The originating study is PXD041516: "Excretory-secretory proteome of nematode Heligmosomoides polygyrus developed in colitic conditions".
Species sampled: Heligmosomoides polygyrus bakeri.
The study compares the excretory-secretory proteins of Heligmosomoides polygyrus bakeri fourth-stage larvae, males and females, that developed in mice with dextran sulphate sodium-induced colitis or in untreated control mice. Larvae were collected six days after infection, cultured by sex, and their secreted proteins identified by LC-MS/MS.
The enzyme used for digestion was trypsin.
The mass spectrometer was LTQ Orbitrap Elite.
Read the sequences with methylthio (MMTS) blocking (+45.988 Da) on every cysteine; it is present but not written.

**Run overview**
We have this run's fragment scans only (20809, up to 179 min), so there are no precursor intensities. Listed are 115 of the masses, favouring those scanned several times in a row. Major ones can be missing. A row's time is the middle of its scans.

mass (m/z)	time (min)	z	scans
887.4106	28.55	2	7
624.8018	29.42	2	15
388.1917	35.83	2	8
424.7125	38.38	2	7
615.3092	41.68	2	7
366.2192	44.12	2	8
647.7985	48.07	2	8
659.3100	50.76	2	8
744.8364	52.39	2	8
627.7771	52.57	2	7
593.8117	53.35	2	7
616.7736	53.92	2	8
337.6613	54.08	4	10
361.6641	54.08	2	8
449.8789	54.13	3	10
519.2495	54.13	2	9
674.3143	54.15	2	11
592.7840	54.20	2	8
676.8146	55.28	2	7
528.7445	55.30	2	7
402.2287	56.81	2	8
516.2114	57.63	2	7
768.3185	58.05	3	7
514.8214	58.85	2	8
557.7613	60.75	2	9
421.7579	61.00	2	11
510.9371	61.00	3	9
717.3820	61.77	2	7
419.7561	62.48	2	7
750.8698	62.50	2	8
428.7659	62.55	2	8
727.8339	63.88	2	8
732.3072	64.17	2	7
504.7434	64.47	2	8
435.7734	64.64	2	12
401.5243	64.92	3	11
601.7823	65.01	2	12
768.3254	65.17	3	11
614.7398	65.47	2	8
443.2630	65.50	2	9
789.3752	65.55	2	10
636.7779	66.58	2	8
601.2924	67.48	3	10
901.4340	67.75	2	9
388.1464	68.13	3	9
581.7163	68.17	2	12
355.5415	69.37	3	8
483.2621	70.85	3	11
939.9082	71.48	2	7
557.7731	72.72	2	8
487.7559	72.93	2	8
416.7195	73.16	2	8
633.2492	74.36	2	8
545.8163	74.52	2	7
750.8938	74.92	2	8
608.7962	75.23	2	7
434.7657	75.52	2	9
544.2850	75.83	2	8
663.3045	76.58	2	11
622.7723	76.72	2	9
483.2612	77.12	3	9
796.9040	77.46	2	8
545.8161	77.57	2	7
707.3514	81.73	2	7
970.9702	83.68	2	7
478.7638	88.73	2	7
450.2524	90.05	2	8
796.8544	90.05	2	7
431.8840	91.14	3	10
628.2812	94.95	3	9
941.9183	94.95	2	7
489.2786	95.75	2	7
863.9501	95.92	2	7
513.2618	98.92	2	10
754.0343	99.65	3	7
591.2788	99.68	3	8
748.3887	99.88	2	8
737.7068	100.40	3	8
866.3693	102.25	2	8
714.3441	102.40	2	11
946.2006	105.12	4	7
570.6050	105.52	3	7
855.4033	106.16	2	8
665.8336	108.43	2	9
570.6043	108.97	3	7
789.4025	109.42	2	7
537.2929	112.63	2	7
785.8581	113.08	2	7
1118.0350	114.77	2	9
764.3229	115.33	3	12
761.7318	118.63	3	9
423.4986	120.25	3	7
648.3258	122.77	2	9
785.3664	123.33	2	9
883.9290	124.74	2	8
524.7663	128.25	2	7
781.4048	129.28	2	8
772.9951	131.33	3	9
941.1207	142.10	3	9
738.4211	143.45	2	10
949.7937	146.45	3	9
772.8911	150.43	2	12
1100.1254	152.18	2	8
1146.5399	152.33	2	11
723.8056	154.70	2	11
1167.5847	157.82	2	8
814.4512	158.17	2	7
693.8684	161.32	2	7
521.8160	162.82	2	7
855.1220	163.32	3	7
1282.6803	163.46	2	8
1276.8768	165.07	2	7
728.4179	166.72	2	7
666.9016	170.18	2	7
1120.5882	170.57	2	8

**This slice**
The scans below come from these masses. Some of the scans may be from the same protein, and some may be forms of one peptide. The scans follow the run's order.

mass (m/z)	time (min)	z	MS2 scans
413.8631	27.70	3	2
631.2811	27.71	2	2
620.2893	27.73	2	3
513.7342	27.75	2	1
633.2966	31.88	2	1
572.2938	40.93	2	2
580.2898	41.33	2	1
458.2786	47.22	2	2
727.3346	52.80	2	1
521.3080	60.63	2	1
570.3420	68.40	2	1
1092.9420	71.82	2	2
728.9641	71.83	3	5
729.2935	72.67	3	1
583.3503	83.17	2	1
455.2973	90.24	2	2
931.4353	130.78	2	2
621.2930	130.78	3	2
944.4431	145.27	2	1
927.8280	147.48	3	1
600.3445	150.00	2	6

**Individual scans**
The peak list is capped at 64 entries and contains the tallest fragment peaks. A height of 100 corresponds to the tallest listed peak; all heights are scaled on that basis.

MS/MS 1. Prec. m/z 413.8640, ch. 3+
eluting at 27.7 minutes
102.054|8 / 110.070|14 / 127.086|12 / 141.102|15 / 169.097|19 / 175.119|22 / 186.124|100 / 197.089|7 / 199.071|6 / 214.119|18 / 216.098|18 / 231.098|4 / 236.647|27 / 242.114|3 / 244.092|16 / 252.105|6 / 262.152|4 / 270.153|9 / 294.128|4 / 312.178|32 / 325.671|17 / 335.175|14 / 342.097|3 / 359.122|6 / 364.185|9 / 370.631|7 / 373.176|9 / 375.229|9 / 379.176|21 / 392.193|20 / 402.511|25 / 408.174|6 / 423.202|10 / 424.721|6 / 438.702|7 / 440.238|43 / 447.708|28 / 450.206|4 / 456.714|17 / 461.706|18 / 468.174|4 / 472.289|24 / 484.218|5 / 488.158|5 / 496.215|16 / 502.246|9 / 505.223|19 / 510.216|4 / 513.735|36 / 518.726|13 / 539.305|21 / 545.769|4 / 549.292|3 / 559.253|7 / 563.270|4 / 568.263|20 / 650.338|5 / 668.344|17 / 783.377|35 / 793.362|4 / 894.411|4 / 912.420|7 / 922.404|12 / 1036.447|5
Peptide matches:
* NVNEDEVQHR: fairly confident, 90%
Source protein: PHA domain (php-1, G3C8V5)
Fragment assignments:
| m/z | ion |
|---|---|
| 102.054 | imm E |
| 110.070 | imm H |
| 175.119 | y1+ |
| 186.124 | a2+ |
| 214.119 | b2+ |
| 216.098 | internal NE-CO |
| 244.092 | internal NE |
| 312.178 | y2+ |
| 325.671 | y5-H2O++ |
| 359.122 | internal NED |
| 392.193 | y6++ |
| 440.238 | y3+ |
| 447.708 | y7-H2O++ |
| 456.714 | y7++ |
| 505.223 | y8-NH3++ |
| 513.735 | y8++ |
| 539.305 | y4+ |
| 563.270 | y9++ |
| 650.338 | y5-H2O+ |
| 668.344 | y5+ |
| 783.377 | y6+ |
| 894.411 | y7-H2O+ |
| 912.420 | y7+ |

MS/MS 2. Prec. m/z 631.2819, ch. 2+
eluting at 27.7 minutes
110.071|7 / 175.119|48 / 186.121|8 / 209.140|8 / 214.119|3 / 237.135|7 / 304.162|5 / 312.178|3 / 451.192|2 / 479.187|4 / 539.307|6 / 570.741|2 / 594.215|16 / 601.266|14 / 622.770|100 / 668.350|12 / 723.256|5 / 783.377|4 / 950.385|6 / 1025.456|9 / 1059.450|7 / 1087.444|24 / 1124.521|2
Against scan 1, this peptide measures about 21.98 Da heavier. Shared peaks include that scan's b2+, y1+, y2+, y4+, y5+ and y6+.
Peptide matches:
* NVNEDEVQHR, carrying a sodium ion in place of a proton (+21.982 Da) at an undetermined site: fairly confident, 90%
Source protein: PHA domain (php-1, G3C8V5)
Fragment assignments:
| m/z | ion |
|---|---|
| 110.071 | imm H |
| 175.119 | y1+ |
| 186.121 | a2+ |
| 214.119 | b2+ |
| 312.178 | y2+ |
| 451.192 | a4+ |
| 479.187 | b4+ |
| 539.307 | y4+ |
| 594.215 | b5+ |
| 622.770 | precursor-NH3++ |
| 668.350 | y5+ |
| 723.256 | b6+ |
| 783.377 | y6+ |
| 950.385 | b8+ |
| 1059.450 | a9+ |
| 1087.444 | b9+ |

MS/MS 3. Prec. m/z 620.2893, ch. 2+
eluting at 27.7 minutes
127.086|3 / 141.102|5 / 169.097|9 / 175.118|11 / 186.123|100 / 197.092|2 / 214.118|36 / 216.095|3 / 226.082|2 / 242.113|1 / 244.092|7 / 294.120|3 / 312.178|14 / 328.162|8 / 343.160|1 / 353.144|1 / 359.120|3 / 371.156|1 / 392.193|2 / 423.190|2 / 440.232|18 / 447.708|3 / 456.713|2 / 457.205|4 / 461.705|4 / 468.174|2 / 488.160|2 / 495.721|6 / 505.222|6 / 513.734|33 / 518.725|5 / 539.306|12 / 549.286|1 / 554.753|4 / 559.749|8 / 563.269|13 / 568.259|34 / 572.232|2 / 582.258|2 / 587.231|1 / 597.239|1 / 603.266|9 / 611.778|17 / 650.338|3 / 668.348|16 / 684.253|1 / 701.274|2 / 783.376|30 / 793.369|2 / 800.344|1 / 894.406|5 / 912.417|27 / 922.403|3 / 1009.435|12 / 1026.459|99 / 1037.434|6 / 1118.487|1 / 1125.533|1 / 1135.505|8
The same neutral mass as scan 1, in a different charge state and at about the same time. Recurring here: scan 1's y4+, y5+, y6+, y6++, y7+, y7++, y8++ and y9++.
Peptide matches:
* NVNEDEVQHR: confident, 99%
Source protein: PHA domain (php-1, G3C8V5)
Fragment assignments:
| m/z | ion |
|---|---|
| 175.118 | y1+ |
| 186.123 | a2+ |
| 197.092 | b2-NH3+ |
| 214.118 | b2+ |
| 226.082 | internal NE-H2O |
| 244.092 | internal NE |
| 312.178 | y2+ |
| 328.162 | b3+ |
| 343.160 | internal VNE |
| 359.120 | internal NED |
| 392.193 | y6++ |
| 440.232 | y3+ |
| 447.708 | y7-H2O++ |
| 456.713 | y7++ |
| 457.205 | b4+ |
| 488.160 | internal NEDE |
| 505.222 | y8-NH3++ |
| 513.734 | y8++ |
| 539.306 | y4+ |
| 554.753 | y9-NH3++ |
| 563.269 | y9++ |
| 572.232 | b5+ |
| 611.778 | precursor-NH3++ |
| 650.338 | y5-H2O+ |
| 668.348 | y5+ |
| 684.253 | b6-NH3+ |
| 701.274 | b6+ |
| 783.376 | y6+ |
| 800.344 | b7+ |
| 894.406 | y7-H2O+ |
| 912.417 | y7+ |
| 1009.435 | y8-NH3+ |
| 1026.459 | y8+ |
| 1125.533 | y9+ |

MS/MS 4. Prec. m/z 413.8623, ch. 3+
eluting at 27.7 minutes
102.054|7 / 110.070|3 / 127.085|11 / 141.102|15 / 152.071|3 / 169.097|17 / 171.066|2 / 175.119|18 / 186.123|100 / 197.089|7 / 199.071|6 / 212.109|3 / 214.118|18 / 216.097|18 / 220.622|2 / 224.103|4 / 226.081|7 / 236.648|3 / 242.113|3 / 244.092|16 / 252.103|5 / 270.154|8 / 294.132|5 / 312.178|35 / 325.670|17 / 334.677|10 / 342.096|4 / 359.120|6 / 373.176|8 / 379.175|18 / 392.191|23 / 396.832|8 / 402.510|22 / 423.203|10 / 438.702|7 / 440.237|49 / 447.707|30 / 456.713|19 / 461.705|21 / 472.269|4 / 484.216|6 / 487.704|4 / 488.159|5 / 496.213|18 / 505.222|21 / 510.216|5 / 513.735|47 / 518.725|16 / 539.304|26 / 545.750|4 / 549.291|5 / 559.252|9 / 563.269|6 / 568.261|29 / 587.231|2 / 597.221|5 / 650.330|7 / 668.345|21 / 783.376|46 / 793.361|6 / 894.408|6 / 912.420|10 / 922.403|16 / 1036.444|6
The same neutral mass as scan 3, at another charge and at about the same time. Recurring here: scan 3's y4+, y5+, y6+, y6++, y7+, y7++, y8++ and y9++.
Peptide matches:
* NVNEDEVQHR: confident, 99%
Source protein: PHA domain (php-1, G3C8V5)
Fragment assignments:
| m/z | ion |
|---|---|
| 102.054 | imm E |
| 110.070 | imm H |
| 175.119 | y1+ |
| 186.123 | a2+ |
| 197.089 | b2-NH3+ |
| 212.109 | y3-NH3++ |
| 214.118 | b2+ |
| 216.097 | internal NE-CO |
| 220.622 | y3++ |
| 226.081 | internal NE-H2O |
| 244.092 | internal NE |
| 270.154 | y4++ |
| 312.178 | y2+ |
| 325.670 | y5-H2O++ |
| 334.677 | y5++ |
| 359.120 | internal NED |
| 392.191 | y6++ |
| 440.237 | y3+ |
| 447.707 | y7-H2O++ |
| 456.713 | y7++ |
| 488.159 | internal NEDE |
| 505.222 | y8-NH3++ |
| 513.735 | y8++ |
| 539.304 | y4+ |
| 563.269 | y9++ |
| 650.330 | y5-H2O+ |
| 668.345 | y5+ |
| 783.376 | y6+ |
| 894.408 | y7-H2O+ |
| 912.420 | y7+ |

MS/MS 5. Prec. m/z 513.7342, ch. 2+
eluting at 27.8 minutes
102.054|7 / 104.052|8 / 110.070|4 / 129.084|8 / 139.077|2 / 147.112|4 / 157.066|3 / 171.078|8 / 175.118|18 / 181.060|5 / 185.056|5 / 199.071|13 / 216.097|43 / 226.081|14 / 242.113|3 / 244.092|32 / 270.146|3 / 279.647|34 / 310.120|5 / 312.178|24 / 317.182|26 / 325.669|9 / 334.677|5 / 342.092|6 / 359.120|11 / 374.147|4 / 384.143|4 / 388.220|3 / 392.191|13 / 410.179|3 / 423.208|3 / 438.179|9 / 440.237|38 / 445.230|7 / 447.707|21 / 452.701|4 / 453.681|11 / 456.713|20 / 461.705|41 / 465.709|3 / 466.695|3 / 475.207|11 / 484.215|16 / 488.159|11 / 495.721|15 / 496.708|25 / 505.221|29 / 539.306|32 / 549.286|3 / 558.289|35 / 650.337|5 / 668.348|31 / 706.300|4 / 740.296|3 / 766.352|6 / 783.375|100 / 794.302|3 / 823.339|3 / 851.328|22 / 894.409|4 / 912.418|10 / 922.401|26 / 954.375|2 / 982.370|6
Relative to scan 3, the neutral mass is about 213.11 Da lighter. Recurring here: scan 3's y2+, y3+, y4+, y5+, y6+, y6++, y7+ and y7++. Moved by the same mass: that scan's b4+ to 244.092 (b2+ here), b5+ to 359.120 (b3+ here), b6+ to 488.159 (b4+ here).
Peptide matches:
* NEDEVQHR: confident, 99%
Source protein: PHA domain (php-1, G3C8V5)
Fragment assignments:
| m/z | ion |
|---|---|
| 102.054 | imm E |
| 110.070 | imm H |
| 175.118 | y1+ |
| 216.097 | a2+ |
| 226.081 | b2-H2O+ |
| 244.092 | b2+ |
| 312.178 | y2+ |
| 325.669 | y5-H2O++ |
| 334.677 | y5++ |
| 342.092 | b3-NH3+ |
| 359.120 | b3+ |
| 392.191 | y6++ |
| 423.208 | y3-NH3+ |
| 440.237 | y3+ |
| 447.707 | y7-H2O++ |
| 456.713 | y7++ |
| 488.159 | b4+ |
| 505.221 | precursor-NH3++ |
| 539.306 | y4+ |
| 650.337 | y5-H2O+ |
| 668.348 | y5+ |
| 766.352 | y6-NH3+ |
| 783.375 | y6+ |
| 894.409 | y7-H2O+ |
| 912.418 | y7+ |

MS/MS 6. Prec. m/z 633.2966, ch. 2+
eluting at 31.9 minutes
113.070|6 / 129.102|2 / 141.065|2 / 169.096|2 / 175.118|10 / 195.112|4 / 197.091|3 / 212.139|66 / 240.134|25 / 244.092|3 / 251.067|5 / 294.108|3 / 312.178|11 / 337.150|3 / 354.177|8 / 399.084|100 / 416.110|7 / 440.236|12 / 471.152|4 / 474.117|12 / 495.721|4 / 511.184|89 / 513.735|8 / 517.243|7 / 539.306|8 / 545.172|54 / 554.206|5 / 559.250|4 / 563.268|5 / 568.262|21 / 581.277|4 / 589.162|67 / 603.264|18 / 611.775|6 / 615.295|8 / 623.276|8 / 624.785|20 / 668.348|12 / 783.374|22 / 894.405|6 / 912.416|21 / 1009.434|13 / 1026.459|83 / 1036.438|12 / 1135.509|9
Relative to scan 1, this peptide measures about 26.01 Da heavier. Recurring here: scan 1's y2+, y3+, y4+, y5+, y6+, y7+, y8++ and y9++. Moved by the same mass: that scan's b2+ to 240.134.
Peptide matches:
* [+26.0157]-NVNEDEVQHR: fairly confident, 85%
Source protein: PHA domain (php-1, G3C8V5)
Fragment assignments:
| m/z | ion |
|---|---|
| 113.070 | a1+ |
| 141.065 | b1+ |
| 175.118 | y1+ |
| 212.139 | a2+ |
| 240.134 | b2+ |
| 244.092 | internal NE |
| 312.178 | y2+ |
| 337.150 | b3-NH3+ |
| 354.177 | b3+ |
| 440.236 | y3+ |
| 513.735 | y8++ |
| 539.306 | y4+ |
| 563.268 | y9++ |
| 624.785 | precursor-NH3++ |
| 668.348 | y5+ |
| 783.374 | y6+ |
| 894.405 | y7-H2O+ |
| 912.416 | y7+ |
| 1009.434 | y8-NH3+ |
| 1026.459 | y8+ |

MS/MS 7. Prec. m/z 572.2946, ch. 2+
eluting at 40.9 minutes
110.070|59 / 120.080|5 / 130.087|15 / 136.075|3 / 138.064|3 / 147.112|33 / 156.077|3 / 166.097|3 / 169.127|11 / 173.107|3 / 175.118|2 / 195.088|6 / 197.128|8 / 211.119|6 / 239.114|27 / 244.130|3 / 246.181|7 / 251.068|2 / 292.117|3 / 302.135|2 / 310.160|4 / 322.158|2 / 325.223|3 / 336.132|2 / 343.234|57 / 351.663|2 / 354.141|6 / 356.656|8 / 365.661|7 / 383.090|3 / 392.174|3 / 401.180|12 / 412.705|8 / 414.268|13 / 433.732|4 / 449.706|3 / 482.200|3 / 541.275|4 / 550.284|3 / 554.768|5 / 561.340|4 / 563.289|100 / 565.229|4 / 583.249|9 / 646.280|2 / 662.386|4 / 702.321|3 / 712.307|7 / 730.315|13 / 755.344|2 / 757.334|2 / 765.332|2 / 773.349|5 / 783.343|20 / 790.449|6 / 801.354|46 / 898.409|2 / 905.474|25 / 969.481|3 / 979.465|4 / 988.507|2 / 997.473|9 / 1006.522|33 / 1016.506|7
Peptide matches:
* HTDQTFAPVK: confident, 99%
Source protein: glutathione transferase (HPBE_LOCUS24665, A0A183GPP6)
Fragment assignments:
| m/z | ion |
|---|---|
| 110.070 | imm H |
| 120.080 | imm F |
| 130.087 | y1-NH3+ |
| 147.112 | y1+ |
| 197.128 | internal PV |
| 211.119 | a2+ |
| 239.114 | b2+ |
| 246.181 | y2+ |
| 325.223 | y3-H2O+ |
| 336.132 | b3-H2O+ |
| 343.234 | y3+ |
| 354.141 | b3+ |
| 356.656 | b6-H2O++ |
| 365.661 | b6++ |
| 392.174 | b7-H2O++ |
| 401.180 | b7++ |
| 414.268 | y4+ |
| 449.706 | b8++ |
| 482.200 | b4+ |
| 561.340 | y5+ |
| 563.289 | precursor-H2O++ |
| 583.249 | b5+ |
| 662.386 | y6+ |
| 702.321 | a6+ |
| 712.307 | b6-H2O+ |
| 730.315 | b6+ |
| 783.343 | b7-H2O+ |
| 790.449 | y7+ |
| 801.354 | b7+ |
| 898.409 | b8+ |
| 905.474 | y8+ |
| 969.481 | a9+ |
| 979.465 | b9-H2O+ |
| 988.507 | y9-H2O+ |
| 997.473 | b9+ |
| 1006.522 | y9+ |

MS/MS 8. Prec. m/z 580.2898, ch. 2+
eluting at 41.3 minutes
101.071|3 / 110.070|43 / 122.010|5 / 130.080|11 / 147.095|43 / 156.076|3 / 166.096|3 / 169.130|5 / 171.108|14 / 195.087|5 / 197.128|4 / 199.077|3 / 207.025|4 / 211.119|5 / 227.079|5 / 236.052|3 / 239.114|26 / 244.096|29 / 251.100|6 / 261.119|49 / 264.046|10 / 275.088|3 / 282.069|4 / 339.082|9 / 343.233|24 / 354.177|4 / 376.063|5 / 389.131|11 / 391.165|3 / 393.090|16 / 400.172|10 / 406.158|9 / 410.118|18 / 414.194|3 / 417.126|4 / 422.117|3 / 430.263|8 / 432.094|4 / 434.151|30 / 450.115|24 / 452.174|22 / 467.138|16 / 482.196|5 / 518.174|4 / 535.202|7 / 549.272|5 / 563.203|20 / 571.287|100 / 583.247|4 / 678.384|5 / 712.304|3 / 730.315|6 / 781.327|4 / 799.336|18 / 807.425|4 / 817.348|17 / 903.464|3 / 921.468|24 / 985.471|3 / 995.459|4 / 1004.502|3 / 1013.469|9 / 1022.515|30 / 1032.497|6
Peptide matches: not identified

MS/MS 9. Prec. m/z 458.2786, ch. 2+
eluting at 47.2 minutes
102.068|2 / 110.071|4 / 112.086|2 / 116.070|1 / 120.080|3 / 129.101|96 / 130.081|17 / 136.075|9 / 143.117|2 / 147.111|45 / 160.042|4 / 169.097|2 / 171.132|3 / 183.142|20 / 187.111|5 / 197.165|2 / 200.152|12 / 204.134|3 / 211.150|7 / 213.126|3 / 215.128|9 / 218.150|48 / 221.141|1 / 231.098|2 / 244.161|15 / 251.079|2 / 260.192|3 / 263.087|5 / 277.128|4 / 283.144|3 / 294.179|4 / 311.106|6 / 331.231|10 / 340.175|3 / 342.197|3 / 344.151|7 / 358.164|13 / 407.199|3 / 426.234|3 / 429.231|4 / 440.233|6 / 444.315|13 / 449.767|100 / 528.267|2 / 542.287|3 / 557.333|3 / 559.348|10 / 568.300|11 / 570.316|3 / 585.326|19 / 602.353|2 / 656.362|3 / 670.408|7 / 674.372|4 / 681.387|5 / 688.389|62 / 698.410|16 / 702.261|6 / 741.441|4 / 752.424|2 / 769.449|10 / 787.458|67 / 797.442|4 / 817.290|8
Peptide matches:
* KDIIDALK: tentative, 60%
Source protein: asparaginase (HPBE_LOCUS6970, A0A183FJ28), if the peptide is right
Fragment assignments:
| m/z | ion |
|---|---|
| 129.101 | y1-H2O+ |
| 147.111 | y1+ |
| 260.192 | y2+ |
| 331.231 | y3+ |
| 429.231 | y4-NH3+ |
| 449.767 | precursor-NH3++ |
| 557.333 | a5+ |
| 559.348 | y5+ |
| 568.300 | b5-NH3+ |
| 585.326 | b5+ |
| 656.362 | b6+ |
| 752.424 | b7-NH3+ |
| 769.449 | b7+ |
| 787.458 | y7+ |

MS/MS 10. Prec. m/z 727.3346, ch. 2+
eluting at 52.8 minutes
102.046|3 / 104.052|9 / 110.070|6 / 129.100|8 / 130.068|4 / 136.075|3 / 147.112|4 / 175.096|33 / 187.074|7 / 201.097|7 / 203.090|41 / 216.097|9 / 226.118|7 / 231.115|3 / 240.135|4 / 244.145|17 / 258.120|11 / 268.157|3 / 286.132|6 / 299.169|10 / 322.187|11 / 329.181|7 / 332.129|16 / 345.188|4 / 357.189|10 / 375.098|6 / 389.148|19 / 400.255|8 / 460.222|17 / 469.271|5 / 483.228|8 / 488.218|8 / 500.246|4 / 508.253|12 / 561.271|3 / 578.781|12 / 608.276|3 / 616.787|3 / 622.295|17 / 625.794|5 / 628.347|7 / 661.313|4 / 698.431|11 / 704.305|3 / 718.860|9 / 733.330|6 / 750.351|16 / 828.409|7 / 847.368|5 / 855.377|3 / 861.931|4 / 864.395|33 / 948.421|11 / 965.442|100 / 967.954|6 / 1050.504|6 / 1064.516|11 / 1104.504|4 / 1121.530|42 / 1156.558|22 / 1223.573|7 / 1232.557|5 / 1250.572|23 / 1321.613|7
Peptide matches:
* MAEGVTNQNGEFR via the M+1 peak: confident, 99%
Source protein: Transthyretin-like family protein (HPBE_LOCUS11644, A0A183FU24)
Fragment assignments:
| m/z | ion |
|---|---|
| 104.052 | imm M |
| 216.097 | internal TN |
| 322.187 | y2+ |
| 332.129 | b3+ |
| 389.148 | b4+ |
| 460.222 | a5+ |
| 483.228 | y8++ |
| 488.218 | b5+ |
| 508.253 | y4+ |
| 561.271 | y10++ |
| 616.787 | y11-H2O++ |
| 622.295 | y5+ |
| 625.794 | y11++ |
| 661.313 | y12++ |
| 733.330 | y6-NH3+ |
| 750.351 | y6+ |
| 847.368 | y7-NH3+ |
| 864.395 | y7+ |
| 948.421 | y8-NH3+ |
| 965.442 | y8+ |
| 1064.516 | y9+ |
| 1104.504 | y10-NH3+ |
| 1121.530 | y10+ |
| 1232.557 | y11-H2O+ |
| 1250.572 | y11+ |
| 1321.613 | y12+ |

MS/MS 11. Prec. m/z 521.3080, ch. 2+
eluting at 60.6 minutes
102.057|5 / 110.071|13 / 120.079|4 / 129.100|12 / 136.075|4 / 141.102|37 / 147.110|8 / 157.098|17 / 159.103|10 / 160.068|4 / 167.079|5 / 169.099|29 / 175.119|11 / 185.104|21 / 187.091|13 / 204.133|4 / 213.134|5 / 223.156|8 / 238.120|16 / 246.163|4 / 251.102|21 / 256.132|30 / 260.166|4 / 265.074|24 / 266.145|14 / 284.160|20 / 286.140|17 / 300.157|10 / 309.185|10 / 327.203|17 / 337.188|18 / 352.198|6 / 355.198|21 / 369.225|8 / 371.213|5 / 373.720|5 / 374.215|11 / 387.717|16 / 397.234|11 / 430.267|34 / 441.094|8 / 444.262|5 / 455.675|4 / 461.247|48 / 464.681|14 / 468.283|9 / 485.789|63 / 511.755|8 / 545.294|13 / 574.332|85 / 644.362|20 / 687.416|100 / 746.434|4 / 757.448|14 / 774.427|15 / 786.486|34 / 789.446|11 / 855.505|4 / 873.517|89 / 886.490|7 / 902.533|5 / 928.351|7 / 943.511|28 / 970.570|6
Peptide matches:
* APSVILSQAR: confident, 99%
Source protein: BPI2 domain-containing protein (HPBE_LOCUS23993, A0A183GMS4)
Fragment assignments:
| m/z | ion |
|---|---|
| 141.102 | a2+ |
| 169.099 | b2+ |
| 175.119 | y1+ |
| 238.120 | b3-H2O+ |
| 256.132 | b3+ |
| 284.160 | internal PSV |
| 327.203 | a4+ |
| 337.188 | b4-H2O+ |
| 355.198 | b4+ |
| 374.215 | y3+ |
| 461.247 | y4+ |
| 468.283 | b5+ |
| 485.789 | y9++ |
| 574.332 | y5+ |
| 687.416 | y6+ |
| 786.486 | y7+ |
| 855.505 | y8-H2O+ |
| 873.517 | y8+ |
| 970.570 | y9+ |

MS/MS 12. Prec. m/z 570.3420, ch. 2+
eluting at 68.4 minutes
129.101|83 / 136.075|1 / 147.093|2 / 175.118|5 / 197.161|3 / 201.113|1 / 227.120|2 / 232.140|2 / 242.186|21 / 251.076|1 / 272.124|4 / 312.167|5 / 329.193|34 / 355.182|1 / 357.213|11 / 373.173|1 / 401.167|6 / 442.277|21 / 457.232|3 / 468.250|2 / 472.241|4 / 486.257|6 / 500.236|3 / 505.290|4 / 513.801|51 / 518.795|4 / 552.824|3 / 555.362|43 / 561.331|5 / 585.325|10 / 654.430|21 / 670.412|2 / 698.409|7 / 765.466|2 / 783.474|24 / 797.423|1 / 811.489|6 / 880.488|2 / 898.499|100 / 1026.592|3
Peptide matches:
* LKDEVLLPGR: confident, 99%
Source protein: glutathione transferase (HPBE_LOCUS24665, A0A183GPP6)
Fragment assignments:
| m/z | ion |
|---|---|
| 175.118 | y1+ |
| 232.140 | y2+ |
| 242.186 | b2+ |
| 312.167 | y3-NH3+ |
| 329.193 | y3+ |
| 357.213 | b3+ |
| 373.173 | internal KDE |
| 442.277 | y4+ |
| 457.232 | internal DEVL |
| 468.250 | b4-H2O+ |
| 472.241 | internal KDEV |
| 486.257 | b4+ |
| 505.290 | y9-NH3++ |
| 513.801 | y9++ |
| 555.362 | y5+ |
| 585.325 | b5+ |
| 654.430 | y6+ |
| 670.412 | a6+ |
| 698.409 | b6+ |
| 765.466 | y7-H2O+ |
| 783.474 | y7+ |
| 811.489 | b7+ |
| 880.488 | y8-H2O+ |
| 898.499 | y8+ |
| 1026.592 | y9+ |

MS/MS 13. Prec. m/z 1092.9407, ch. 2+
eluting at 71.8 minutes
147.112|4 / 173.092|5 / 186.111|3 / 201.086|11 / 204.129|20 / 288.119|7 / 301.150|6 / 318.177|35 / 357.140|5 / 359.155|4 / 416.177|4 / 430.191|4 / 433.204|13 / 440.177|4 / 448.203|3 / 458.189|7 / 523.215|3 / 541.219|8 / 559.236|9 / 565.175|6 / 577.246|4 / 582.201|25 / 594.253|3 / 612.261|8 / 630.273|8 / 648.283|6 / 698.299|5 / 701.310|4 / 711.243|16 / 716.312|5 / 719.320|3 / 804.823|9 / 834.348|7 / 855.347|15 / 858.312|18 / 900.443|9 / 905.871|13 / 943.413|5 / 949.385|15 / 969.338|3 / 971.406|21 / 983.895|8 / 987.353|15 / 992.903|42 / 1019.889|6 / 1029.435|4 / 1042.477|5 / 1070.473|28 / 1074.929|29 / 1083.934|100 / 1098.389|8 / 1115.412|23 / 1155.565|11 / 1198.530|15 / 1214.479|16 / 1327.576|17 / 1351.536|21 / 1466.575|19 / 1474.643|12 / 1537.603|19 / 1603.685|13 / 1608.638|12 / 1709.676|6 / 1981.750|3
Peptide matches:
* AESSTTAADHVQEFECDNGK: confident, 99%
Source protein: PHA domain (php-1, G3C8V5)
Fragment assignments:
| m/z | ion |
|---|---|
| 147.112 | y1+ |
| 173.092 | a2+ |
| 201.086 | b2+ |
| 288.119 | b3+ |
| 301.150 | y3-NH3+ |
| 318.177 | y3+ |
| 357.140 | b4-H2O+ |
| 359.155 | internal TAAD |
| 416.177 | y4-NH3+ |
| 433.204 | y4+ |
| 458.189 | b5-H2O+ |
| 559.236 | b6-H2O+ |
| 565.175 | y5-NH3+ |
| 577.246 | b6+ |
| 582.201 | y5+ |
| 630.273 | b7-H2O+ |
| 648.283 | b7+ |
| 701.310 | b8-H2O+ |
| 711.243 | y6+ |
| 719.320 | b8+ |
| 804.823 | y14++ |
| 834.348 | b9+ |
| 855.347 | y15++ |
| 858.312 | y7+ |
| 905.871 | y16++ |
| 943.413 | a10+ |
| 949.385 | y17++ |
| 969.338 | y8-H2O+ |
| 971.406 | b10+ |
| 983.895 | y18-H2O++ |
| 987.353 | y8+ |
| 992.903 | y18++ |
| 1019.889 | b19++ |
| 1042.477 | a11+ |
| 1070.473 | b11+ |
| 1083.934 | precursor-H2O++ |
| 1098.389 | y9-NH3+ |
| 1115.412 | y9+ |
| 1198.530 | b12+ |
| 1214.479 | y10+ |
| 1327.576 | b13+ |
| 1351.536 | y11+ |
| 1466.575 | y12+ |
| 1474.643 | b14+ |
| 1537.603 | y13+ |
| 1603.685 | b15+ |
| 1608.638 | y14+ |
| 1709.676 | y15+ |
| 1981.750 | b18+ |

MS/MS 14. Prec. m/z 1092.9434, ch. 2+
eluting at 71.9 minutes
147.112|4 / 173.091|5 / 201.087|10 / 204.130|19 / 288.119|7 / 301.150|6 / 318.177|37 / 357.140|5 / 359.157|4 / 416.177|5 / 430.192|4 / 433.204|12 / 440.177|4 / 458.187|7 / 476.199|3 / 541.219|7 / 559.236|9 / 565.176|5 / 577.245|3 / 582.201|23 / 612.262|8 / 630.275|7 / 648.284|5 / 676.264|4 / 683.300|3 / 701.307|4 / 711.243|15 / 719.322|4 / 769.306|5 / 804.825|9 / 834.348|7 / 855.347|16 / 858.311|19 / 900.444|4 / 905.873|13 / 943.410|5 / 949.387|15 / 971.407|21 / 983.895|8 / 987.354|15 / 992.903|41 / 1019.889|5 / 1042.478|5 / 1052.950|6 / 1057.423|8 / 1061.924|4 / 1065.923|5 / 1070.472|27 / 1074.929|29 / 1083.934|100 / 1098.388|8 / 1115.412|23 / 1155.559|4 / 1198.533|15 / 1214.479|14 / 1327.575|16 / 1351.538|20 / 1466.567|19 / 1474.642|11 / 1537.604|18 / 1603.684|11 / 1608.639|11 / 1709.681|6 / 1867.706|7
Same precursor as scan 13 and at about the same time. Shared peaks include scan 13's y13+, y14+, y14++, y15+, y15++, y16++, y17++ and y18++.
Peptide matches:
* AESSTTAADHVQEFECDNGK: confident, 99%
Source protein: PHA domain (php-1, G3C8V5)
Fragment assignments:
| m/z | ion |
|---|---|
| 147.112 | y1+ |
| 173.091 | a2+ |
| 201.087 | b2+ |
| 288.119 | b3+ |
| 301.150 | y3-NH3+ |
| 318.177 | y3+ |
| 357.140 | b4-H2O+ |
| 359.157 | internal TAAD |
| 416.177 | y4-NH3+ |
| 433.204 | y4+ |
| 458.187 | b5-H2O+ |
| 476.199 | b5+ |
| 559.236 | b6-H2O+ |
| 565.176 | y5-NH3+ |
| 577.245 | b6+ |
| 582.201 | y5+ |
| 630.275 | b7-H2O+ |
| 648.284 | b7+ |
| 701.307 | b8-H2O+ |
| 711.243 | y6+ |
| 719.322 | b8+ |
| 769.306 | y13++ |
| 804.825 | y14++ |
| 834.348 | b9+ |
| 855.347 | y15++ |
| 858.311 | y7+ |
| 905.873 | y16++ |
| 943.410 | a10+ |
| 949.387 | y17++ |
| 971.407 | b10+ |
| 983.895 | y18-H2O++ |
| 987.354 | y8+ |
| 992.903 | y18++ |
| 1019.889 | b19++ |
| 1042.478 | a11+ |
| 1057.423 | y19++ |
| 1070.472 | b11+ |
| 1083.934 | precursor-H2O++ |
| 1098.388 | y9-NH3+ |
| 1115.412 | y9+ |
| 1198.533 | b12+ |
| 1214.479 | y10+ |
| 1327.575 | b13+ |
| 1351.538 | y11+ |
| 1466.567 | y12+ |
| 1474.642 | b14+ |
| 1537.604 | y13+ |
| 1603.684 | b15+ |
| 1608.639 | y14+ |
| 1709.681 | y15+ |
| 1867.706 | b17+ |

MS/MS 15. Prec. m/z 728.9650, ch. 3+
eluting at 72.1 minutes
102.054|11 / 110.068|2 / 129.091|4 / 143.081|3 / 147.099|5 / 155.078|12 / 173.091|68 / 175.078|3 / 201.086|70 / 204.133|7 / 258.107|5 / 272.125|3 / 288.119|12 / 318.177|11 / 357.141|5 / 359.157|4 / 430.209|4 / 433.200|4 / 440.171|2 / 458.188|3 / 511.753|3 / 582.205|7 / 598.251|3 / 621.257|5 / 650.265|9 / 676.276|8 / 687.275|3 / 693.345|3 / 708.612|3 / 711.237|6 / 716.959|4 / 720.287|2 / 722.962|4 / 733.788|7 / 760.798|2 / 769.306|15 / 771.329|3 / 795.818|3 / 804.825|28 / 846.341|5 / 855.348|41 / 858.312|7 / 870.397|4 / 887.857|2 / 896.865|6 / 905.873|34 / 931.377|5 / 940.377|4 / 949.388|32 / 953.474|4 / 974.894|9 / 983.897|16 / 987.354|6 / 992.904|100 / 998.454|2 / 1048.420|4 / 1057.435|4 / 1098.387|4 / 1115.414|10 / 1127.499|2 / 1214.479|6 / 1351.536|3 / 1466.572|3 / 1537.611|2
Same neutral mass as scan 14, in a different charge state and at about the same time. Recurring here: scan 14's y13+, y13++, y14++, y15++, y16++, y17++, y18++ and y19++.
Peptide matches:
* AESSTTAADHVQEFECDNGK: confident, 99%
Source protein: PHA domain (php-1, G3C8V5)
Fragment assignments:
| m/z | ion |
|---|---|
| 102.054 | imm E |
| 143.081 | internal AA |
| 173.091 | a2+ |
| 201.086 | b2+ |
| 204.133 | y2+ |
| 258.107 | internal QE |
| 288.119 | b3+ |
| 318.177 | y3+ |
| 357.141 | b4-H2O+ |
| 359.157 | internal TAAD |
| 433.200 | y4+ |
| 458.188 | b5-H2O+ |
| 582.205 | y5+ |
| 676.276 | y11++ |
| 711.237 | y6+ |
| 722.962 | precursor-H2O+++ |
| 733.788 | y12++ |
| 760.798 | y13-NH3++ |
| 769.306 | y13++ |
| 795.818 | y14-H2O++ |
| 804.825 | y14++ |
| 846.341 | y15-H2O++ |
| 855.348 | y15++ |
| 858.312 | y7+ |
| 896.865 | y16-H2O++ |
| 905.873 | y16++ |
| 940.377 | y17-H2O++ |
| 949.388 | y17++ |
| 983.897 | y18-H2O++ |
| 987.354 | y8+ |
| 992.904 | y18++ |
| 1048.420 | y19-H2O++ |
| 1057.435 | y19++ |
| 1098.387 | y9-NH3+ |
| 1115.414 | y9+ |
| 1214.479 | y10+ |
| 1351.536 | y11+ |
| 1466.572 | y12+ |
| 1537.611 | y13+ |

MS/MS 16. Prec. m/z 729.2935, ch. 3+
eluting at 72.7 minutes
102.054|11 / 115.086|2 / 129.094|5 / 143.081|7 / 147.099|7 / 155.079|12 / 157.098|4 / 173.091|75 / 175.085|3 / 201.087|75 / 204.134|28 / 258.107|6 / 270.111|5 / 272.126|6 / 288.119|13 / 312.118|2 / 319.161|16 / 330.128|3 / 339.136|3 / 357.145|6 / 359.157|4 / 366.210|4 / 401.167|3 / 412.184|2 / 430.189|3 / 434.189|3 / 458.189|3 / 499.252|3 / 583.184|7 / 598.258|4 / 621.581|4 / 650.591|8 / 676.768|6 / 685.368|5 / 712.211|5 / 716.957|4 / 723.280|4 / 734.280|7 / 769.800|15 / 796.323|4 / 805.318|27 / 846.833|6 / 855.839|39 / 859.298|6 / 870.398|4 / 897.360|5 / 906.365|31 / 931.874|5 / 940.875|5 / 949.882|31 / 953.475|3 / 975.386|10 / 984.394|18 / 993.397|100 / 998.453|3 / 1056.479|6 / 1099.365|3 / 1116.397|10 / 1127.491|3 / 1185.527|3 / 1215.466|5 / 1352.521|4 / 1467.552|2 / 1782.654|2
Relative to scan 15, this peptide measures about 0.99 Da heavier. The peaks in common include that scan's b2+, b3+ and y2+. Shifted by that mass: that scan's y3+ to 319.161, y4+ to 434.189, y5+ to 583.184, y7+ to 859.298, y9+ to 1116.397.
Peptide matches:
* AESSTTAADHVQEFECDN[+0.9840]GK: confident, 99%
Source protein: PHA domain (php-1, G3C8V5)
Fragment assignments:
| m/z | ion |
|---|---|
| 102.054 | imm E |
| 115.086 | internal AA-CO |
| 143.081 | internal AA |
| 173.091 | a2+ |
| 201.087 | b2+ |
| 204.134 | y2+ |
| 258.107 | internal QE |
| 270.111 | b3-H2O+ |
| 288.119 | b3+ |
| 319.161 | y3+ |
| 357.145 | b4-H2O+ |
| 359.157 | internal TAAD |
| 434.189 | y4+ |
| 458.189 | b5-H2O+ |
| 583.184 | y5+ |
| 676.768 | y11++ |
| 734.280 | y12++ |
| 769.800 | y13++ |
| 805.318 | y14++ |
| 846.833 | y15-H2O++ |
| 855.839 | y15++ |
| 859.298 | y7+ |
| 897.360 | y16-H2O++ |
| 906.365 | y16++ |
| 940.875 | y17-H2O++ |
| 949.882 | y17++ |
| 984.394 | y18-H2O++ |
| 993.397 | y18++ |
| 1099.365 | y9-NH3+ |
| 1116.397 | y9+ |
| 1215.466 | y10+ |
| 1352.521 | y11+ |
| 1467.552 | y12+ |

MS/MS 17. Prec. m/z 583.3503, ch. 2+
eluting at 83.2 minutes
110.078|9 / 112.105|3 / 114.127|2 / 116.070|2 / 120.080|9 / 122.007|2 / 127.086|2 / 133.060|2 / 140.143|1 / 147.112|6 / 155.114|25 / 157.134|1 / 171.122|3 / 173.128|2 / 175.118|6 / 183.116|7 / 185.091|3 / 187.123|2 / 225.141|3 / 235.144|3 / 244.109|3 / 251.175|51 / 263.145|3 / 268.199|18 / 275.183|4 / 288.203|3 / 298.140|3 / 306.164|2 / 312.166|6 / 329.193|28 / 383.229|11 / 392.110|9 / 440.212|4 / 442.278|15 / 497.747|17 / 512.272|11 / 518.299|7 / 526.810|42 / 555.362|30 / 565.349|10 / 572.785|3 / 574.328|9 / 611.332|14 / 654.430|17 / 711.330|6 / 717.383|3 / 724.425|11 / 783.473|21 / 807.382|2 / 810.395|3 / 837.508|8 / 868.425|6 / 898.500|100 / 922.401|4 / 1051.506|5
Against scan 12, the neutral mass is about 26.02 Da heavier. Shared peaks include that scan's y1+, y3+, y4+, y5+, y6+, y7+ and y8+. Moved by the same mass: scan 12's b2+ to 268.199, b3+ to 383.229, b4+ to 512.272, b6+ to 724.425, b7+ to 837.508.
Peptide matches:
* [+26.0157]-LKDEVLLPGR: leaning, 80%
Source protein: glutathione transferase (HPBE_LOCUS24665, A0A183GPP6), if the peptide is right
Fragment assignments:
| m/z | ion |
|---|---|
| 175.118 | y1+ |
| 251.175 | b2-NH3+ |
| 268.199 | b2+ |
| 312.166 | y3-NH3+ |
| 329.193 | y3+ |
| 383.229 | b3+ |
| 442.278 | y4+ |
| 512.272 | b4+ |
| 555.362 | y5+ |
| 654.430 | y6+ |
| 724.425 | b6+ |
| 783.473 | y7+ |
| 837.508 | b7+ |
| 898.500 | y8+ |

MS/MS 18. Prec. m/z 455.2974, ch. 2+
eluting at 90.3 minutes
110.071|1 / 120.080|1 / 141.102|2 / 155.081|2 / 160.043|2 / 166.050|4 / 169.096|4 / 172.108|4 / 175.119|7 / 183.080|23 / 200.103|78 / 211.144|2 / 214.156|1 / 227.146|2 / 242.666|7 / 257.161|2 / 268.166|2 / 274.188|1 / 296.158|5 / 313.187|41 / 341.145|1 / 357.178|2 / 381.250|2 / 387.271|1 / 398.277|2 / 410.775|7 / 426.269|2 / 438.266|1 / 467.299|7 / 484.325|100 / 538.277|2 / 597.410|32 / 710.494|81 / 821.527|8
Peptide matches:
* AQLIPIVR: confident, 99%
Source protein: PHA domain (php-1, G3C8V5)
Fragment assignments:
| m/z | ion |
|---|---|
| 172.108 | a2+ |
| 175.119 | y1+ |
| 200.103 | b2+ |
| 211.144 | internal IP |
| 242.666 | y4++ |
| 257.161 | y2-NH3+ |
| 274.188 | y2+ |
| 296.158 | b3-NH3+ |
| 313.187 | b3+ |
| 387.271 | y3+ |
| 398.277 | a4+ |
| 426.269 | b4+ |
| 467.299 | y4-NH3+ |
| 484.325 | y4+ |
| 597.410 | y5+ |
| 710.494 | y6+ |
| 821.527 | y7-NH3+ |

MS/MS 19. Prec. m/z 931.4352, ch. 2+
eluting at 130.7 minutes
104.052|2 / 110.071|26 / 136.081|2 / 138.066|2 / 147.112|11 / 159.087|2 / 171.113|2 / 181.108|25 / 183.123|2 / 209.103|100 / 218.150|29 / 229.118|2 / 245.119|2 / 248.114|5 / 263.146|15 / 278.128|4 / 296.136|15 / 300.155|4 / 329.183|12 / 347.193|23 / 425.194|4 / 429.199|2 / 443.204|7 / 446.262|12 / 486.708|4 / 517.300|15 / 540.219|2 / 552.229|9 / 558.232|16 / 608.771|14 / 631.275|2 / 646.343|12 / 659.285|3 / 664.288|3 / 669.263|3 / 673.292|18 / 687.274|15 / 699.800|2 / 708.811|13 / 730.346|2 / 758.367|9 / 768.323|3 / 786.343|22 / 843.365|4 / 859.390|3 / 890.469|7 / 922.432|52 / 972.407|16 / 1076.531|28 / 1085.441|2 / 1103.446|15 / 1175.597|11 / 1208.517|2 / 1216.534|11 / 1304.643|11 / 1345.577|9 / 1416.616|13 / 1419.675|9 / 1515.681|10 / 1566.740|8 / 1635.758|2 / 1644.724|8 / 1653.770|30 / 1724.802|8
Peptide matches:
* HASFDEVGEMIEAVEAK: confident, 99%
Source protein: Uncharacterized protein (HPBE_LOCUS10477, A0A183FRK5)
Fragment assignments:
| m/z | ion |
|---|---|
| 104.052 | imm M |
| 110.071 | imm H |
| 147.112 | y1+ |
| 171.113 | internal AV |
| 181.108 | a2+ |
| 209.103 | b2+ |
| 218.150 | y2+ |
| 229.118 | internal EV |
| 278.128 | b3-H2O+ |
| 296.136 | b3+ |
| 300.155 | internal EAV |
| 329.183 | y3-H2O+ |
| 347.193 | y3+ |
| 425.194 | b4-H2O+ |
| 429.199 | internal EAVE |
| 443.204 | b4+ |
| 446.262 | y4+ |
| 486.708 | b9++ |
| 517.300 | y5+ |
| 540.219 | b5-H2O+ |
| 552.229 | b10++ |
| 558.232 | b5+ |
| 608.771 | b11++ |
| 646.343 | y6+ |
| 664.288 | b12-H2O++ |
| 669.263 | b6-H2O+ |
| 673.292 | b12++ |
| 687.274 | b6+ |
| 699.800 | b13-H2O++ |
| 708.811 | b13++ |
| 786.343 | b7+ |
| 843.365 | b8+ |
| 890.469 | y8+ |
| 922.432 | precursor-H2O++ |
| 972.407 | b9+ |
| 1076.531 | y10+ |
| 1085.441 | b10-H2O+ |
| 1103.446 | b10+ |
| 1175.597 | y11+ |
| 1216.534 | b11+ |
| 1304.643 | y12+ |
| 1345.577 | b12+ |
| 1416.616 | b13+ |
| 1419.675 | y13+ |
| 1515.681 | b14+ |
| 1566.740 | y14+ |
| 1635.758 | y15-H2O+ |
| 1644.724 | b15+ |
| 1653.770 | y15+ |
| 1724.802 | y16+ |

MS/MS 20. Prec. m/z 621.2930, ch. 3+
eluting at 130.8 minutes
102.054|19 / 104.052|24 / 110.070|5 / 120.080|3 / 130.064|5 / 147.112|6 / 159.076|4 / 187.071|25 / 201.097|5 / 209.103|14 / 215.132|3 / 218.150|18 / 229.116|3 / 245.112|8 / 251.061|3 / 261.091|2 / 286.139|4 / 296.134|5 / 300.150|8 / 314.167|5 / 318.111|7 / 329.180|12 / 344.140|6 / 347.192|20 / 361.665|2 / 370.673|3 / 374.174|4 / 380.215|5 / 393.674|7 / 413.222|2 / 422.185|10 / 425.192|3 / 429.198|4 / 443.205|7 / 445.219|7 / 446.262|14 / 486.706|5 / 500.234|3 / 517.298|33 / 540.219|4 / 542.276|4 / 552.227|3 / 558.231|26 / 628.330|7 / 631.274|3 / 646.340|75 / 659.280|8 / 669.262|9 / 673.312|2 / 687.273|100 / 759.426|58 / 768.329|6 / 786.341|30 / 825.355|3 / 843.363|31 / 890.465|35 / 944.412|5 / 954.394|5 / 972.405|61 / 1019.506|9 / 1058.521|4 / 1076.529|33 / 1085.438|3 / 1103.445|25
The same neutral mass as scan 19, at another charge and at about the same time. Recurring here: that scan's y1+, y2+, y3+, y4+, y5+, y6+, y8+ and y10+.
Peptide matches:
* HASFDEVGEMIEAVEAK: confident, 99%
Source protein: Uncharacterized protein (HPBE_LOCUS10477, A0A183FRK5)
Fragment assignments:
| m/z | ion |
|---|---|
| 102.054 | imm E |
| 104.052 | imm M |
| 110.070 | imm H |
| 120.080 | imm F |
| 147.112 | y1+ |
| 159.076 | internal AS |
| 187.071 | internal GE |
| 209.103 | b2+ |
| 218.150 | y2+ |
| 229.116 | internal EV |
| 261.091 | internal EM |
| 286.139 | internal EVG |
| 296.134 | b3+ |
| 318.111 | internal GEM |
| 329.180 | y3-H2O+ |
| 344.140 | b6++ |
| 347.192 | y3+ |
| 374.174 | internal EMI |
| 380.215 | y7++ |
| 393.674 | b7++ |
| 422.185 | b8++ |
| 425.192 | b4-H2O+ |
| 429.198 | internal EAVE |
| 443.205 | b4+ |
| 446.262 | y4+ |
| 486.706 | b9++ |
| 517.298 | y5+ |
| 540.219 | b5-H2O+ |
| 552.227 | b10++ |
| 558.231 | b5+ |
| 628.330 | y6-H2O+ |
| 646.340 | y6+ |
| 659.280 | a6+ |
| 669.262 | b6-H2O+ |
| 687.273 | b6+ |
| 759.426 | y7+ |
| 768.329 | b7-H2O+ |
| 786.341 | b7+ |
| 825.355 | b8-H2O+ |
| 843.363 | b8+ |
| 890.465 | y8+ |
| 944.412 | a9+ |
| 954.394 | b9-H2O+ |
| 972.405 | b9+ |
| 1019.506 | y9+ |
| 1058.521 | y10-H2O+ |
| 1076.529 | y10+ |
| 1085.438 | b10-H2O+ |
| 1103.445 | b10+ |

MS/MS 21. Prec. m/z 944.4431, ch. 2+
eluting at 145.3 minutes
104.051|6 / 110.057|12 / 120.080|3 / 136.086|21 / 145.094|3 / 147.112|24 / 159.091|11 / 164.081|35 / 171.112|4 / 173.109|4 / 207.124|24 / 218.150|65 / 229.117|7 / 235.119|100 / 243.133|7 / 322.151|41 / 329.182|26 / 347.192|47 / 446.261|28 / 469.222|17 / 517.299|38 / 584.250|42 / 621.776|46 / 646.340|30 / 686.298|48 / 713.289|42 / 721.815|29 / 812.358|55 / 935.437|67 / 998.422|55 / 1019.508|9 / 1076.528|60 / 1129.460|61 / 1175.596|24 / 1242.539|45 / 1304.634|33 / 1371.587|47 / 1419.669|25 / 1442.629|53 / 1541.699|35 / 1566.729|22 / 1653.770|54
Compared with scan 20, the neutral mass is about 26.01 Da heavier. Recurring here: that scan's y1+, y2+, y3+, y4+, y5+, y6+, y9+ and y10+. Moved by the same mass: scan 20's b2+ to 235.119, b3+ to 322.151, b4+ to 469.222, b5+ to 584.250, b6+ to 713.289.
Peptide matches:
* [+26.0157]-HASFDEVGEMIEAVEAK: fairly confident, 85%
Source protein: Uncharacterized protein (HPBE_LOCUS10477, A0A183FRK5)
Fragment assignments:
| m/z | ion |
|---|---|
| 104.051 | imm M |
| 120.080 | imm F |
| 136.086 | a1+ |
| 147.112 | y1+ |
| 164.081 | b1+ |
| 171.112 | internal AV |
| 207.124 | a2+ |
| 218.150 | y2+ |
| 229.117 | internal EV |
| 235.119 | b2+ |
| 243.133 | internal IE |
| 322.151 | b3+ |
| 329.182 | y3-H2O+ |
| 347.192 | y3+ |
| 446.261 | y4+ |
| 469.222 | b4+ |
| 517.299 | y5+ |
| 584.250 | b5+ |
| 621.776 | b11++ |
| 646.340 | y6+ |
| 686.298 | b12++ |
| 713.289 | b6+ |
| 721.815 | b13++ |
| 812.358 | b7+ |
| 935.437 | precursor-H2O++ |
| 998.422 | b9+ |
| 1019.508 | y9+ |
| 1076.528 | y10+ |
| 1129.460 | b10+ |
| 1175.596 | y11+ |
| 1242.539 | b11+ |
| 1304.634 | y12+ |
| 1371.587 | b12+ |
| 1419.669 | y13+ |
| 1442.629 | b13+ |
| 1541.699 | b14+ |
| 1566.729 | y14+ |
| 1653.770 | y15+ |

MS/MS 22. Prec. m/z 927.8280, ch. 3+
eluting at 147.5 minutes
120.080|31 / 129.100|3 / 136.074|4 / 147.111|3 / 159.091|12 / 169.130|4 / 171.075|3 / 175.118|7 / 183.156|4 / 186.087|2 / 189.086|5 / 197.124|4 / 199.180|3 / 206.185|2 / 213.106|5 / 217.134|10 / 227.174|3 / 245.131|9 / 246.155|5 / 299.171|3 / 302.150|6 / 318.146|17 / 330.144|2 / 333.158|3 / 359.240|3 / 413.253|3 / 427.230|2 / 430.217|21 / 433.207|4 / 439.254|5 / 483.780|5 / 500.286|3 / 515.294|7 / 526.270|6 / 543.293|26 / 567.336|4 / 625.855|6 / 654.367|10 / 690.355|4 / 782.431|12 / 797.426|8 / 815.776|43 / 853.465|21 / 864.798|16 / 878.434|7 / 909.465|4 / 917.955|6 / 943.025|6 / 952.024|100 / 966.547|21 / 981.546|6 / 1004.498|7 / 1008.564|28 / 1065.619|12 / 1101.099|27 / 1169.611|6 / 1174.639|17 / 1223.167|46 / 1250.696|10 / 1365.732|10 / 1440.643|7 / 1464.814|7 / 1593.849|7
Peptide matches:
* STFPFGQLPVLEVDGQVLAQSHAIAR via the M+1 peak: confident, 99%
Source protein: glutathione transferase (HPBE_LOCUS24665, A0A183GPP6)
Fragment assignments:
| m/z | ion |
|---|---|
| 120.080 | imm F |
| 171.075 | b2-H2O+ |
| 175.118 | y1+ |
| 186.087 | internal GQ |
| 189.086 | b2+ |
| 246.155 | y2+ |
| 299.171 | internal GQL |
| 302.150 | internal PFG |
| 318.146 | b3-H2O+ |
| 333.158 | internal FGQ |
| 359.240 | y3+ |
| 413.253 | y4-NH3+ |
| 427.230 | y8++ |
| 433.207 | b4+ |
| 439.254 | internal PVLE |
| 483.780 | y9++ |
| 543.293 | internal PFGQL |
| 567.336 | y5+ |
| 625.855 | y12++ |
| 654.367 | y6+ |
| 782.431 | y7+ |
| 797.426 | y15++ |
| 815.776 | y23+++ |
| 853.465 | y8+ |
| 864.798 | y24+++ |
| 878.434 | b8+ |
| 943.025 | y18-H2O++ |
| 952.024 | y18++ |
| 966.547 | y9+ |
| 1008.564 | y19++ |
| 1065.619 | y10+ |
| 1101.099 | y21++ |
| 1174.639 | y22++ |
| 1223.167 | y23++ |
| 1250.696 | y12+ |
| 1365.732 | y13+ |
| 1464.814 | y14+ |
| 1593.849 | y15+ |

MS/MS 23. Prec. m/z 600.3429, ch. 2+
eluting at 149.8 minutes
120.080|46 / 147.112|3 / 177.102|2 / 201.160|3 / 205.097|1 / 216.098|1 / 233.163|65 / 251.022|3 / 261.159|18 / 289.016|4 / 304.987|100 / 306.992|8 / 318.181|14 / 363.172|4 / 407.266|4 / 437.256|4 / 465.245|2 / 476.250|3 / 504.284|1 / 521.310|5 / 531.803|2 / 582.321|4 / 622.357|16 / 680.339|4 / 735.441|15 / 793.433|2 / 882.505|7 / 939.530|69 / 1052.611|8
Peptide matches:
* FLGFITNFLK: confident, 99%
Source protein: glutathione transferase (HPBE_LOCUS24665, A0A183GPP6)
Fragment assignments:
| m/z | ion |
|---|---|
| 120.080 | imm F |
| 147.112 | y1+ |
| 177.102 | internal GF-CO |
| 205.097 | internal GF |
| 216.098 | internal TN |
| 233.163 | a2+ |
| 261.159 | b2+ |
| 318.181 | b3+ |
| 407.266 | y3+ |
| 437.256 | a4+ |
| 465.245 | b4+ |
| 476.250 | internal FITN |
| 504.284 | y4-NH3+ |
| 521.310 | y4+ |
| 622.357 | y5+ |
| 735.441 | y6+ |
| 793.433 | b7+ |
| 882.505 | y7+ |
| 939.530 | y8+ |
| 1052.611 | y9+ |

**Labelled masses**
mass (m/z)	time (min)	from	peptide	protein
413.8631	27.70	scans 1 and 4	NVNEDEVQHR	php-1
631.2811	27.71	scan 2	NVNEDEVQHR + a sodium ion in place of a proton (+21.982 Da) (site open)	php-1
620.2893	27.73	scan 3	NVNEDEVQHR	php-1
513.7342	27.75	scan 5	NEDEVQHR	php-1
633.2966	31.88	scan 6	[+26.0157]-NVNEDEVQHR	php-1
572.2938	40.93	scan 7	HTDQTFAPVK	glutathione transferase (A0A183GPP6)
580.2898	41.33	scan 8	no label	-
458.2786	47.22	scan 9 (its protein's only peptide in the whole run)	KDIIDALK (uncertain)	asparaginase (A0A183FJ28), if the peptide is right (rests on one peptide)
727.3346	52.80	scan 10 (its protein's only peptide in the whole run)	MAEGVTNQNGEFR via the M+1 peak	Transthyretin-like family protein (A0A183FU24) (rests on one peptide)
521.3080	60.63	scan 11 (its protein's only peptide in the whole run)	APSVILSQAR	BPI2 domain-containing protein (A0A183GMS4) (rests on one peptide)
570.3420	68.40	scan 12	LKDEVLLPGR	glutathione transferase (A0A183GPP6)
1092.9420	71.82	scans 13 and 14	AESSTTAADHVQEFECDNGK	php-1
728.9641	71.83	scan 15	AESSTTAADHVQEFECDNGK	php-1
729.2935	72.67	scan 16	AESSTTAADHVQEFECDN[+0.9840]GK	php-1
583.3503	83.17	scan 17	[+26.0157]-LKDEVLLPGR (uncertain)	glutathione transferase (A0A183GPP6), if the peptide is right
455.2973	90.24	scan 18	AQLIPIVR	php-1
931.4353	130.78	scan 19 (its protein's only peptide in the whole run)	HASFDEVGEMIEAVEAK	Uncharacterized protein (A0A183FRK5) (rests on one peptide)
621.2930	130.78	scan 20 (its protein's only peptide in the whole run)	HASFDEVGEMIEAVEAK	Uncharacterized protein (A0A183FRK5) (rests on one peptide)
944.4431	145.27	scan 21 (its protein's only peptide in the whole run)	[+26.0157]-HASFDEVGEMIEAVEAK	Uncharacterized protein (A0A183FRK5) (rests on one peptide)
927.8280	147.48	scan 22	STFPFGQLPVLEVDGQVLAQSHAIAR via the M+1 peak	glutathione transferase (A0A183GPP6)
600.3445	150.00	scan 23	FLGFITNFLK	glutathione transferase (A0A183GPP6)

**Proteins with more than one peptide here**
- Scans 1, 2, 3, 4, 5, 6, 13, 14, 15, 16 and 18: 4 peptides of PHA domain (php-1, G3C8V5). These scans cover residues 198-215 and 224-243 of its 252 residues.
- Scans 7, 12, 22 and 23: 4 peptides of glutathione transferase (HPBE_LOCUS24665, A0A183GPP6). These scans cover residues 34-69, 131-140 and 143-152 of its 192 residues. Scan 17 may belong here too.